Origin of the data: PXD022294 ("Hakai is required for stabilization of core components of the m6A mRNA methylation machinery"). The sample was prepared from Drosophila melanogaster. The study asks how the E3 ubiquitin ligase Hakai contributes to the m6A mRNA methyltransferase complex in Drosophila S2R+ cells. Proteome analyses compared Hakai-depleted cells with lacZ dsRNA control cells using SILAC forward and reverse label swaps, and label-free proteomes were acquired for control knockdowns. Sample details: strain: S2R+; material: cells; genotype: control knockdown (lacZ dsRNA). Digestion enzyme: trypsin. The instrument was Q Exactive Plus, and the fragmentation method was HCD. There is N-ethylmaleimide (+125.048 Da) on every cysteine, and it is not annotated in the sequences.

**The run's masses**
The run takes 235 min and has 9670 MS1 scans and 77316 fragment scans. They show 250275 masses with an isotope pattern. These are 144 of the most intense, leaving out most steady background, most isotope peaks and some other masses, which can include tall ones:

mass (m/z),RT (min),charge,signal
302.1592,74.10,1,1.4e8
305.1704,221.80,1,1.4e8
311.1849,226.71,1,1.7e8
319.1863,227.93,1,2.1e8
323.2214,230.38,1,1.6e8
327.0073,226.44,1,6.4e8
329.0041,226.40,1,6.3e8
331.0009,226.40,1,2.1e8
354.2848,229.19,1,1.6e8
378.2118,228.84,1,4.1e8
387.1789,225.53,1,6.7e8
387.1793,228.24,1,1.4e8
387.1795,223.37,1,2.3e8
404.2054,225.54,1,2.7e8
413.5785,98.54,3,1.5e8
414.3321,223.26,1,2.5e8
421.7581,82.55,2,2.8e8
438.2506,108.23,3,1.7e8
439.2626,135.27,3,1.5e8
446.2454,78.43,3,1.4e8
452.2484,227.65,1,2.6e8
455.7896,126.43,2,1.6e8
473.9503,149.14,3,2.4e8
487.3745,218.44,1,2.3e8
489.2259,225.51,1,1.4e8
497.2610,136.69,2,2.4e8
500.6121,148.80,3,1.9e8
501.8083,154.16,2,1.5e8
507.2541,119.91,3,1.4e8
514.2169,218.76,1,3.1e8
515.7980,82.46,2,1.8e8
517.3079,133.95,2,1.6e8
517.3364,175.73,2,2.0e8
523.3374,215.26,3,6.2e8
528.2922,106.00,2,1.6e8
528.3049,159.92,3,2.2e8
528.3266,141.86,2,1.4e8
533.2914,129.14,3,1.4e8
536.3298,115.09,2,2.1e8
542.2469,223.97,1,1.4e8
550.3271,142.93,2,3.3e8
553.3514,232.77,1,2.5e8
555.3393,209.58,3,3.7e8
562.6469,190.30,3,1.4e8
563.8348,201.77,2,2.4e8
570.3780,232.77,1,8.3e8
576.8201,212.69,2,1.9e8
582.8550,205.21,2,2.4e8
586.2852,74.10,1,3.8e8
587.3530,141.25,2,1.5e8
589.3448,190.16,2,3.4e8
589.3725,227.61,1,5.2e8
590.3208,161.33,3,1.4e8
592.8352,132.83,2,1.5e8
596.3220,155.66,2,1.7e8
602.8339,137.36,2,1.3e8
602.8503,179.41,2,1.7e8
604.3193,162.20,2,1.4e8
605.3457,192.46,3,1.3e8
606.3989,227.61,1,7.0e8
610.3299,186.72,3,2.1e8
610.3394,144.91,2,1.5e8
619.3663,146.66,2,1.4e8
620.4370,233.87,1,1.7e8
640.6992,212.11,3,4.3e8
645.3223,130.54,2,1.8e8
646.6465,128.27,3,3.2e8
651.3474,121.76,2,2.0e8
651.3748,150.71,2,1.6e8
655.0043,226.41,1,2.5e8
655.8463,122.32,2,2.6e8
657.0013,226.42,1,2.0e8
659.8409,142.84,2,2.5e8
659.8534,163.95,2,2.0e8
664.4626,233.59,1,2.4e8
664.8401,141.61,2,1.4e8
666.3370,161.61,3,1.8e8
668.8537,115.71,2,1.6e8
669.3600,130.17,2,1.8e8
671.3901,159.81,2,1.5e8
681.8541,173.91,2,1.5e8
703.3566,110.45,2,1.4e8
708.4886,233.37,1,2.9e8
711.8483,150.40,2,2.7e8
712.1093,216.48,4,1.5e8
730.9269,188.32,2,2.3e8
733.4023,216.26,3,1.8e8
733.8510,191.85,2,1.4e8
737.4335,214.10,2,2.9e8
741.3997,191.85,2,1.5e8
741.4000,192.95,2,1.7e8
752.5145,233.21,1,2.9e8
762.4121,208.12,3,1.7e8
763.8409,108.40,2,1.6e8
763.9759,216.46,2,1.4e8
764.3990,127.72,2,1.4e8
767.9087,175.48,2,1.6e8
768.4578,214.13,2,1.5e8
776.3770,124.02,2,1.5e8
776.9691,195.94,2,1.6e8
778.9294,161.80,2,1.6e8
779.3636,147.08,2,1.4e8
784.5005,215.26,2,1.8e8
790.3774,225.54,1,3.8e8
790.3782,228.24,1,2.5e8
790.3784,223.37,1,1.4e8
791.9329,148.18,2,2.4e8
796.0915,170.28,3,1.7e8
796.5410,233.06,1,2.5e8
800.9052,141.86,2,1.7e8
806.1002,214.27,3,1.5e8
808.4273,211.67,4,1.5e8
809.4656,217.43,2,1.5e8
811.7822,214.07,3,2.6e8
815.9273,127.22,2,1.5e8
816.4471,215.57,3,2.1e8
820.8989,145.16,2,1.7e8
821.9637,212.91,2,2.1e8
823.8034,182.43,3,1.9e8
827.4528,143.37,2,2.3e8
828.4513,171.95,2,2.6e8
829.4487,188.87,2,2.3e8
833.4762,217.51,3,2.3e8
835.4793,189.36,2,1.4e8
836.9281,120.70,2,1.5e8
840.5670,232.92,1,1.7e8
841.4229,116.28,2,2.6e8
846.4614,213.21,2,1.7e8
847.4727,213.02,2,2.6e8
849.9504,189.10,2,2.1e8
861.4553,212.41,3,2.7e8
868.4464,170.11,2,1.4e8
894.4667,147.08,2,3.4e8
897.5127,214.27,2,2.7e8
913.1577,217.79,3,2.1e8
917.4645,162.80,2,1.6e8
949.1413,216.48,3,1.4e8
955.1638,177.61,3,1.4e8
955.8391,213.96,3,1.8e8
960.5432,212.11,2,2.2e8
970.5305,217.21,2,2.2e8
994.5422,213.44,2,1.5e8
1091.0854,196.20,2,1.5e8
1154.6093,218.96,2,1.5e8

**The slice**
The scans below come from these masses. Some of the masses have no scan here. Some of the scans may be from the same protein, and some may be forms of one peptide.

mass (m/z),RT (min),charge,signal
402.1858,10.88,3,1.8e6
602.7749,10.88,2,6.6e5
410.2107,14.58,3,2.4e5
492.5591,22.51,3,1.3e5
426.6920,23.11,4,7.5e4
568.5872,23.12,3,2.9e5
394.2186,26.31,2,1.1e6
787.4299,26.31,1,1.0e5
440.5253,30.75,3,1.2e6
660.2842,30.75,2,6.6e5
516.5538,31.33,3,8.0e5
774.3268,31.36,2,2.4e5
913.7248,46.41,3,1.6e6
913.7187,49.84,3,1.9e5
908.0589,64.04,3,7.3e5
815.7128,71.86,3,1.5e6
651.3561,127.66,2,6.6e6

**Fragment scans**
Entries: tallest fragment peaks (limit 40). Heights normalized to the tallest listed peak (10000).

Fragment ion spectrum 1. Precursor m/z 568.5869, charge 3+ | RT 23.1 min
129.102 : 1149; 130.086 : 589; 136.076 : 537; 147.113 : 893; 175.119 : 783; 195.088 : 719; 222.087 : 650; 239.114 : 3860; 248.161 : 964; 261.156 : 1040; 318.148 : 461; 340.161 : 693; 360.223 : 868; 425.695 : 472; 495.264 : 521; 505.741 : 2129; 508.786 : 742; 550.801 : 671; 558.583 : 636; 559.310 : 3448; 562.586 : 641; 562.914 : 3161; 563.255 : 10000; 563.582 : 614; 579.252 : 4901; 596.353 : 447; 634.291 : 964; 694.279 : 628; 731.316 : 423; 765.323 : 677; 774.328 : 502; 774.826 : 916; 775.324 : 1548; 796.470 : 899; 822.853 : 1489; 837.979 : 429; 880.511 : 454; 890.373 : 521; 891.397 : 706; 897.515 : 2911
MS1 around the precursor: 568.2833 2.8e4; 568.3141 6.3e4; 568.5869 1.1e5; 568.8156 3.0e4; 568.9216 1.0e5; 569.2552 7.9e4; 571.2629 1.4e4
Labelled peaks:
mz,ion
175.119,y1
634.291,y8
505.741,y11++
563.255,y12++
774.328,y16++
579.252,b5
694.279,b6
425.695,b7++
765.323,b16++
890.373,b8-NH3
562.586,precursor-H2O+++
562.914,precursor-NH3+++
136.076,Imm-Y
774.826,y16++ iso1
775.324,y16++ iso2
Peptide matches:
1. RSGYDDRGYGGGGSGSR [high, 90%]

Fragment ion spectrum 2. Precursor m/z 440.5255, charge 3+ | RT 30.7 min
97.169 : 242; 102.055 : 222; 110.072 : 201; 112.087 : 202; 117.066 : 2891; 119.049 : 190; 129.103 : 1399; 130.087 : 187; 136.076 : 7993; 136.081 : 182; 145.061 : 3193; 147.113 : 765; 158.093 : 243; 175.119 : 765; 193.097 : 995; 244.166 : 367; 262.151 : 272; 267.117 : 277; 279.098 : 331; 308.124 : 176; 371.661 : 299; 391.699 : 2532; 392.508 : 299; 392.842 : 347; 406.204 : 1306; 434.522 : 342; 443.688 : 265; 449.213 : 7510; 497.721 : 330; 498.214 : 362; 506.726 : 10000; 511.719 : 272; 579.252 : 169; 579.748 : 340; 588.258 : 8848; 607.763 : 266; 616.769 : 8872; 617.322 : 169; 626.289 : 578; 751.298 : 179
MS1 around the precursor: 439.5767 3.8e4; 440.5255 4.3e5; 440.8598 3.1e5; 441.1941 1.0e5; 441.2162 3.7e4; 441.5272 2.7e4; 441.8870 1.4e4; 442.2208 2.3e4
Labelled peaks:
mz,ion
175.119,y1
262.151,y2
406.204,y4
626.289,y6
391.699,y7++
449.213,y8++
506.726,y9++
588.258,y10++
392.508,y10+++
616.769,y11++
145.061,b2
308.124,b3
751.298,b7
158.093,y1-NH3
497.721,y9-H2O++
498.214,y9-NH3++
579.252,y10-H2O++
579.748,y10-NH3++
607.763,y11-H2O++
117.066,a2
434.522,precursor-H2O+++
279.098,internal YD
112.087,Imm-R-NH3
136.076,Imm-Y
392.842,y10+++ iso1
Peptide matches:
1. SGYDDRGYGSSR [very high, 99%]

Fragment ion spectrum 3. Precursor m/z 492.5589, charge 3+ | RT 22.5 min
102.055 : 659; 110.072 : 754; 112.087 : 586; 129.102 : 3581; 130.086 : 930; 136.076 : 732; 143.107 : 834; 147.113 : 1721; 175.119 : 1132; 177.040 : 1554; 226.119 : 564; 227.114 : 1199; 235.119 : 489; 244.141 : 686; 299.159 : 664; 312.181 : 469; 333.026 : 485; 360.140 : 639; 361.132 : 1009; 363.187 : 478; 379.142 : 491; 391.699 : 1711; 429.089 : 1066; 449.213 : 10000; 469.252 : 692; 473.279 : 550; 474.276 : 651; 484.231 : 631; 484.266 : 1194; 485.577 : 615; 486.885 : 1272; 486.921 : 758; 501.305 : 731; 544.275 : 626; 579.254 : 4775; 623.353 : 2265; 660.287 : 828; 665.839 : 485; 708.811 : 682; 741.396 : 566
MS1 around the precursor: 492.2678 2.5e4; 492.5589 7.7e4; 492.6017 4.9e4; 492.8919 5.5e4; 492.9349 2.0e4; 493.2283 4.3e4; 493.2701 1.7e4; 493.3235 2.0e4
Against scan 2, the neutral mass is about 156.10 Da heavier. The peaks in common include that scan's y1, y7++ and y8++.
Labelled peaks:
mz,ion
175.119,y1
391.699,y7++
449.213,y8++
660.287,y12++
244.141,b2
579.254,b5
227.114,b2-NH3
486.885,precursor-NH3+++
112.087,Imm-R-NH3
136.076,Imm-Y
Peptide matches:
1. RSGYDDRGYGSSR [high, 90%]

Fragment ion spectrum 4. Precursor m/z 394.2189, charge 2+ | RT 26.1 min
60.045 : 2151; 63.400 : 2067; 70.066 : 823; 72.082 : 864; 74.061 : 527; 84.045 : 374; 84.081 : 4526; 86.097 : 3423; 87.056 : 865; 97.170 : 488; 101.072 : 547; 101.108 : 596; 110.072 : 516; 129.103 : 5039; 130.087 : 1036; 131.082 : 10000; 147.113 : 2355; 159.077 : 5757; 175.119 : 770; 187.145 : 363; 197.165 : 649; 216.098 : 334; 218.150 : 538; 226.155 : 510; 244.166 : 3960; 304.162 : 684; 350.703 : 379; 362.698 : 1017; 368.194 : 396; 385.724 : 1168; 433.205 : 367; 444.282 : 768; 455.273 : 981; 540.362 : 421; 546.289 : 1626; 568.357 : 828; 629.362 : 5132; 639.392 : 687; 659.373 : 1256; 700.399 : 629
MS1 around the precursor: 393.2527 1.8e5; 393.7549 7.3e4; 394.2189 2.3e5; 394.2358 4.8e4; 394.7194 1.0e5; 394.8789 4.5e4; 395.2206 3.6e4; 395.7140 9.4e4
Labelled peaks:
mz,ion
147.113,y1
244.166,y2
444.282,y4
629.362,y6
700.399,y7
350.703,y7++
159.077,b2
216.098,b3
129.103,y1-H2O
130.087,y1-NH3
226.155,y2-H2O
60.045,a1
131.082,a2
70.066,Imm-P
84.045,Imm-Q-NH3
84.081,Imm-K-NH3
86.097,Imm-L/I
101.072,Imm-Q
101.108,Imm-K
Peptide matches:
1. SAGQSLPK [very high, 99%]

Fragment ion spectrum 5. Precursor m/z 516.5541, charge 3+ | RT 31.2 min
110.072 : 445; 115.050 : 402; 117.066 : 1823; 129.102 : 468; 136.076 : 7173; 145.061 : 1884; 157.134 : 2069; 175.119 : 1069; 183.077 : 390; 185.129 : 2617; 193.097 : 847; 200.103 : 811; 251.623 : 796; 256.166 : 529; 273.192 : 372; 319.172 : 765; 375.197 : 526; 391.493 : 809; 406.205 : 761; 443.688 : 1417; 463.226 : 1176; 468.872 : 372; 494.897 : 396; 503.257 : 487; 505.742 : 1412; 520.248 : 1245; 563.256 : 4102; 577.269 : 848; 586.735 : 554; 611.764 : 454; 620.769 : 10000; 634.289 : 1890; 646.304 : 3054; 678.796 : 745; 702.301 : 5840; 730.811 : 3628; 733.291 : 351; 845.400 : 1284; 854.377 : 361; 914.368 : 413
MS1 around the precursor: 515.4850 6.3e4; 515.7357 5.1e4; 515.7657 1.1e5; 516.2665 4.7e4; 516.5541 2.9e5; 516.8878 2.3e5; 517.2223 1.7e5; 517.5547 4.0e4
Relative to scan 1, the neutral mass is about 156.10 Da lighter. Recurring here: scan 1's y1, y8, y11++ and y12++.
Labelled peaks:
mz,ion
175.119,y1
319.172,y3
406.205,y4
463.226,y5
520.248,y6
577.269,y7
634.289,y8
854.377,y10
505.742,y11++
563.256,y12++
620.769,y13++
702.301,y14++
730.811,y15++
145.061,b2
914.368,b8
251.623,y6-H2O++
611.764,y13-H2O++
733.291,b7-H2O
117.066,a2
115.050,internal GG
136.076,Imm-Y
Peptide matches:
1. SGYDDRGYGGGGSGSR [very high, 99%]

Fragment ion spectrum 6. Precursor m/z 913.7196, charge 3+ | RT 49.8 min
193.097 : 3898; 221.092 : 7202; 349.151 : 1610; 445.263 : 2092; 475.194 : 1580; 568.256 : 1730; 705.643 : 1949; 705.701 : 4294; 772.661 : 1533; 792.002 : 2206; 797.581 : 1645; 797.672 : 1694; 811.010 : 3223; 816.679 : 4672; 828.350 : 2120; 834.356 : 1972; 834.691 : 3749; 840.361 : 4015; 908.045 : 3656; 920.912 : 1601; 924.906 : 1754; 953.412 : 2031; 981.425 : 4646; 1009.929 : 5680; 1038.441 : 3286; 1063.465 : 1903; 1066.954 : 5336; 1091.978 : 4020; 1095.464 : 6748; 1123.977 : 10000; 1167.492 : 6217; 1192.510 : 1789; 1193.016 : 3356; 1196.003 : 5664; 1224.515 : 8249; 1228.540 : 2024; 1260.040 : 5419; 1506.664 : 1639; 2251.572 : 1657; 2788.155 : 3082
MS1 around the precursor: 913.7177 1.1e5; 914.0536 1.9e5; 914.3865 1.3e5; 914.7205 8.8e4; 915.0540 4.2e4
Labelled peaks:
mz,ion
445.263,y3
568.256,y8++
981.425,y20++
1009.929,y21++
1038.441,y22++
1066.954,y23++
1095.464,y24++
1123.977,y25++
1167.492,y26++
1196.003,y27++
1224.515,y28++
816.679,y28+++
1260.040,y29++
840.361,y29+++
221.092,b2
349.151,b4
1063.465,y24-CH4SO++
1091.978,y25-CH4SO++
1192.510,y28-CH4SO++
475.194,b6-H2O
193.097,a2
908.045,precursor-NH3+++
1193.016,y28-CH4SO++ iso1
Peptide matches:
1. GYAGGSGGGGGGGGGGGGGGGQQNWM(ox)QN(deam)NRR [low, 50%]
2. GYAGGSGGGGGGGGGGGGGGGQQN(deam)WM(ox)QNNRR [very low, 15%]
3. GYAGGSGGGGGGGGGGGGGGGQQNWM(ox)Q(deam)NNRR [very low, 10%]
4. another sequence or form [very low, 25%]
The doubt is over which residue is modified.

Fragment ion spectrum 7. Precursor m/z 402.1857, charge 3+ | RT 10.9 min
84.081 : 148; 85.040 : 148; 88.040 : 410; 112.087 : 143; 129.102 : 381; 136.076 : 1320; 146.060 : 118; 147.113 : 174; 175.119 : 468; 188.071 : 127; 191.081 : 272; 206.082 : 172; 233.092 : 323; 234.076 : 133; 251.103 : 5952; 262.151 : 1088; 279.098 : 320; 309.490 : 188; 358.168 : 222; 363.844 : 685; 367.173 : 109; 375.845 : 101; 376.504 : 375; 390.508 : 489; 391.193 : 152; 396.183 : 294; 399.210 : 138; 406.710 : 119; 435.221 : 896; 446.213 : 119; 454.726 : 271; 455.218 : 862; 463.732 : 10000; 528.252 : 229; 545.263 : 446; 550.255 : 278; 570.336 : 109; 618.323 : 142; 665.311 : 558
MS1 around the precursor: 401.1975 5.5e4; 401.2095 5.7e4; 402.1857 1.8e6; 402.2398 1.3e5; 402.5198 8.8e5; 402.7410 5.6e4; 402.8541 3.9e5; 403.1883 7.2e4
Labelled peaks:
mz,ion
175.119,y1
262.151,y2
391.193,y3
528.252,y4
406.710,y6++
435.221,y7++
463.732,y8++
309.490,y8+++
545.263,y9++
363.844,y9+++
279.098,b2
454.726,y8-H2O++
455.218,y8-NH3++
88.040,a1
251.103,a2
396.183,precursor-H2O+++
399.210,internal GGQR
112.087,Imm-R-NH3
136.076,Imm-Y
Peptide matches:
1. DYGGQRHESR [very high, 99%]

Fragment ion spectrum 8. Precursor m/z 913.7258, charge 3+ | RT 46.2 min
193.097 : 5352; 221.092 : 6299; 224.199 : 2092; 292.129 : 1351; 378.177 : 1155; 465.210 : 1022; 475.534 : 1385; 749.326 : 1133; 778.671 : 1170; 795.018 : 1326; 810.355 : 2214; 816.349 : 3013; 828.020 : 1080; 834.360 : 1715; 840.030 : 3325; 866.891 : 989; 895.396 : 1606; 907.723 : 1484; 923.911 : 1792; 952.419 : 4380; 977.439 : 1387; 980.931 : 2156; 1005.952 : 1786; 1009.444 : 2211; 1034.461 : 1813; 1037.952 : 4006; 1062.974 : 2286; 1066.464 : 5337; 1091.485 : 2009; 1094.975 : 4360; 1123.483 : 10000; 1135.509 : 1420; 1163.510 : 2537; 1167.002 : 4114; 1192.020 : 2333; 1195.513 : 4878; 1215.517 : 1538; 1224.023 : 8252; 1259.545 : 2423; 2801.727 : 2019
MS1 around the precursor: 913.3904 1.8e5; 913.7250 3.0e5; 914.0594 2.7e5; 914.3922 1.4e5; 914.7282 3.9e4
Labelled peaks:
mz,ion
866.891,y16++
895.396,y17++
923.911,y18++
952.419,y19++
980.931,y20++
1009.444,y21++
1037.952,y22++
1066.464,y23++
1094.975,y24++
1123.483,y25++
1167.002,y26++
1195.513,y27++
1224.023,y28++
816.349,y28+++
1259.545,y29++
840.030,y29+++
221.092,b2
292.129,b3
977.439,y21-CH4SO++
1005.952,y22-CH4SO++
1034.461,y23-CH4SO++
1062.974,y24-CH4SO++
1091.485,y25-CH4SO++
1163.510,y27-CH4SO++
1192.020,y28-CH4SO++
1215.517,y28-NH3++
193.097,a2
907.723,precursor-NH3+++
Peptide matches:
1. GYAGGSGGGGGGGGGGGGGGGQQNWM(ox)QNNRR at M+1 [moderate, 70%]
2. GYAGGSGGGGGGGGGGGGGGGQQNW(ox)MQNNRR at M+1 [very low, 15%]
The doubt is over which residue is modified.

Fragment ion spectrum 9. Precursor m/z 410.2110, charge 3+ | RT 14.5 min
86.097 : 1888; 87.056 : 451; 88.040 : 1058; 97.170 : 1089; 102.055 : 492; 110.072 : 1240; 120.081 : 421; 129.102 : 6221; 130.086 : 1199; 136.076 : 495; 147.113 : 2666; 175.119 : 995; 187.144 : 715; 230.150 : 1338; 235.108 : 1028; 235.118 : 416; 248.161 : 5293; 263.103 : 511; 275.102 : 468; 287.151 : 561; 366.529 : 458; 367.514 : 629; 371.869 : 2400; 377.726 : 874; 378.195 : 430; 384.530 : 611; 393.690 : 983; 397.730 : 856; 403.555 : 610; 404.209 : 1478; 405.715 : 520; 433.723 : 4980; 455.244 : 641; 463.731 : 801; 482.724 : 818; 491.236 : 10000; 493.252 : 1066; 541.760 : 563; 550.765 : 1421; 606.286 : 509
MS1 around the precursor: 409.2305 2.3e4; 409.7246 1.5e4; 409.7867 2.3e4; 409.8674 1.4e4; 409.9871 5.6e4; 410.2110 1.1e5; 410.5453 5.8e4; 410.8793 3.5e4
Labelled peaks:
mz,ion
147.113,y1
248.161,y2
405.715,y7++
371.869,y9+++
263.103,b2
433.723,b7++
491.236,b8++
541.760,b9++
129.102,y1-H2O
130.086,y1-NH3
230.150,y2-H2O
482.724,b8-NH3++
88.040,a1
235.108,a2
404.209,precursor-H2O+++
110.072,Imm-H
120.081,Imm-F
Peptide matches:
1. DFRPGHRDTK [moderate, 80%]
2. another sequence or form [very low, 20%]

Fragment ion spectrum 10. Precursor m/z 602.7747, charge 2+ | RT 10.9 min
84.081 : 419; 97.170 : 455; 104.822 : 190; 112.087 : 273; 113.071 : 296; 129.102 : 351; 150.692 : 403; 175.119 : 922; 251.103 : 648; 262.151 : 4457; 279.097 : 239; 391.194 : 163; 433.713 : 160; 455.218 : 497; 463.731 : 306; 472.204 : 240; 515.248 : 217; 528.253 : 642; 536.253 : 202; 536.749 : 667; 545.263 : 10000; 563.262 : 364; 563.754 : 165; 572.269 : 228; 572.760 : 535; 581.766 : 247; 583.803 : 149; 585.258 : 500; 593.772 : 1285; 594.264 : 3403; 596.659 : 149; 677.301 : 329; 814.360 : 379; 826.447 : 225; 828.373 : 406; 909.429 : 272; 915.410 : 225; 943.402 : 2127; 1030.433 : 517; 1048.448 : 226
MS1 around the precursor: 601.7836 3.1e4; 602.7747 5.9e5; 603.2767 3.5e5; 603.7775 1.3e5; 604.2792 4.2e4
The same neutral mass as scan 7, at another charge and at about the same time. Recurring here: scan 7's b2, y1, y2, y3, y4, y8++ and y9++.
Labelled peaks:
mz,ion
175.119,y1
262.151,y2
391.194,y3
528.253,y4
463.731,y8++
545.263,y9++
279.097,b2
677.301,b6
814.360,b7
943.402,b8
472.204,b8++
1030.433,b9
909.429,y8-NH3
455.218,y8-NH3++
536.253,y9-H2O++
536.749,y9-NH3++
251.103,a2
915.410,a8
593.772,precursor-H2O++
594.264,precursor-NH3++
112.087,Imm-R-NH3
Peptide matches:
1. DYGGQRHESR [very high, 98%]

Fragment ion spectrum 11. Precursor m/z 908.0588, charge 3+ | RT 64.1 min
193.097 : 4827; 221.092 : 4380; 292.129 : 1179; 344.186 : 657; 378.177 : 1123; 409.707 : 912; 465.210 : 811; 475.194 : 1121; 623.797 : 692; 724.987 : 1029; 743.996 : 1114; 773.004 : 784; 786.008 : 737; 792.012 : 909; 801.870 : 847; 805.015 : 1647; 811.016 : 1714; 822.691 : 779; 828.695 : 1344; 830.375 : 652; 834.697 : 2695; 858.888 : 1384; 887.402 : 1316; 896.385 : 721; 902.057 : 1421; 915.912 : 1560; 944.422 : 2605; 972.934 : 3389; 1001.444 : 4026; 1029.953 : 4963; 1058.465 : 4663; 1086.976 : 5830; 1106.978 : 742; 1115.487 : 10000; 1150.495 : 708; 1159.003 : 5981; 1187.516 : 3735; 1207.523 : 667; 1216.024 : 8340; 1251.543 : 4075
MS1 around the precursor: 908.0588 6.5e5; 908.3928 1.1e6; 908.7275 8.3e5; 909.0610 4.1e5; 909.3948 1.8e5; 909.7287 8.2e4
Labelled peaks:
mz,ion
344.186,y5++
409.707,y6++
623.797,y9++
801.870,y14++
830.375,y15++
858.888,y16++
887.402,y17++
915.912,y18++
944.422,y19++
972.934,y20++
1001.444,y21++
1029.953,y22++
1058.465,y23++
1086.976,y24++
1115.487,y25++
1159.003,y26++
1187.516,y27++
1216.024,y28++
811.016,y28+++
1251.543,y29++
834.697,y29+++
221.092,b2
292.129,b3
1106.978,y25-NH3++
1150.495,y26-NH3++
475.194,b6-H2O
193.097,a2
902.057,precursor-H2O+++
Peptide matches:
1. GYAGGSGGGGGGGGGGGGGGGQQNWMQNNRR [very high, 99%]

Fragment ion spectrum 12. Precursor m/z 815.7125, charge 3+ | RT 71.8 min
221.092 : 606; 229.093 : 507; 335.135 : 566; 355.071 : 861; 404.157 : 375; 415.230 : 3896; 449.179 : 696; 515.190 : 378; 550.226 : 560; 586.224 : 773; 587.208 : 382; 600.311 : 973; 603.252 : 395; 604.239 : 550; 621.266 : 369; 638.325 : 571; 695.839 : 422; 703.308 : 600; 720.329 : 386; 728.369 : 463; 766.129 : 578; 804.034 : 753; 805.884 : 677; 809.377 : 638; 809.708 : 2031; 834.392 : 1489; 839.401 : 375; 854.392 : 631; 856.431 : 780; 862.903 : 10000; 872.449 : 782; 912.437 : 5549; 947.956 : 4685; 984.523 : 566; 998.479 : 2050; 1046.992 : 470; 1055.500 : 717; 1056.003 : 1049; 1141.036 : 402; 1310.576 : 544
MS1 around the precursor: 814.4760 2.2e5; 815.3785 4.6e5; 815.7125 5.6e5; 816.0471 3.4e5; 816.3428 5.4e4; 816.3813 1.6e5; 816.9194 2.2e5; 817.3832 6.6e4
Labelled peaks:
mz,ion
415.230,y5
600.311,y8
728.369,y9
856.431,y10
984.523,y11
638.325,y13++
695.839,y14++
805.884,y16++
834.392,y17++
862.903,y18++
912.437,y19++
947.956,y20++
998.479,y21++
1055.500,y22++
1141.036,y24++
221.092,b2
335.135,b3
449.179,b4
550.226,b5
621.266,b6
720.329,b7
839.401,y10-NH3
854.392,y18-NH3++
1046.992,y22-NH3++
603.252,b6-H2O
604.239,b6-NH3
703.308,b7-NH3
809.377,precursor-H2O+++
809.708,precursor-NH3+++
229.093,internal NN
1056.003,y22++ iso1
Peptide matches:
1. YGNNTAVGGGYDQYKQQGGAPGGGK at M+1 [very high, 99%]

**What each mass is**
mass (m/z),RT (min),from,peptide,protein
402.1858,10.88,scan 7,DYGGQRHESR,"Uncharacterized protein, isoform C (E1JGL8)"
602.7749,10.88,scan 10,DYGGQRHESR,"Uncharacterized protein, isoform C (E1JGL8)"
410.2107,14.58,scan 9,DFRPGHRDTK (uncertain),"Uncharacterized protein, isoform C (E1JGL8), if the peptide is right"
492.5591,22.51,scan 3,RSGYDDRGYGSSR,"Uncharacterized protein, isoform C (E1JGL8)"
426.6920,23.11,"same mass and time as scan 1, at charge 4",RSGYDDRGYGGGGSGSR,"Uncharacterized protein, isoform C (E1JGL8)"
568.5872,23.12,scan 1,RSGYDDRGYGGGGSGSR,"Uncharacterized protein, isoform C (E1JGL8)"
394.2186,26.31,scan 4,SAGQSLPK,"Uncharacterized protein, isoform C (E1JGL8)"
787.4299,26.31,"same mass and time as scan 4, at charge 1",SAGQSLPK,"Uncharacterized protein, isoform C (E1JGL8)"
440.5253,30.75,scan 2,SGYDDRGYGSSR,"Uncharacterized protein, isoform C (E1JGL8)"
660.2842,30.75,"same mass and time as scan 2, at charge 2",SGYDDRGYGSSR,"Uncharacterized protein, isoform C (E1JGL8)"
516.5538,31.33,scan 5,SGYDDRGYGGGGSGSR,"Uncharacterized protein, isoform C (E1JGL8)"
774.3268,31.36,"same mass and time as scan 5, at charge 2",SGYDDRGYGGGGSGSR,"Uncharacterized protein, isoform C (E1JGL8)"
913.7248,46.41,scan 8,GYAGGSGGGGGGGGGGGGGGGQQNWM(ox)QNNRR at M+1 (site uncertain),"Uncharacterized protein, isoform C (E1JGL8)"
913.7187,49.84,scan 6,GYAGGSGGGGGGGGGGGGGGGQQNWM(ox)QN(deam)NRR (uncertain),"Uncharacterized protein, isoform C (E1JGL8), if the peptide is right"
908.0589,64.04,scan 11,GYAGGSGGGGGGGGGGGGGGGQQNWMQNNRR,"Uncharacterized protein, isoform C (E1JGL8)"
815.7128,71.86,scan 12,YGNNTAVGGGYDQYKQQGGAPGGGK at M+1,"Uncharacterized protein, isoform C (E1JGL8)"
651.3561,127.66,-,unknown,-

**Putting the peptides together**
- Scans 1, 2, 3, 4, 5, 7, 8, 10, 11 and 12: 8 peptides of Uncharacterized protein, isoform C (Dmel\CG30122, E1JGL8). These scans cover residues 924-933, 980-996, 1004-1046 and 1104-1136 of its 1272 residues. Scans 6 and 9 may belong here too.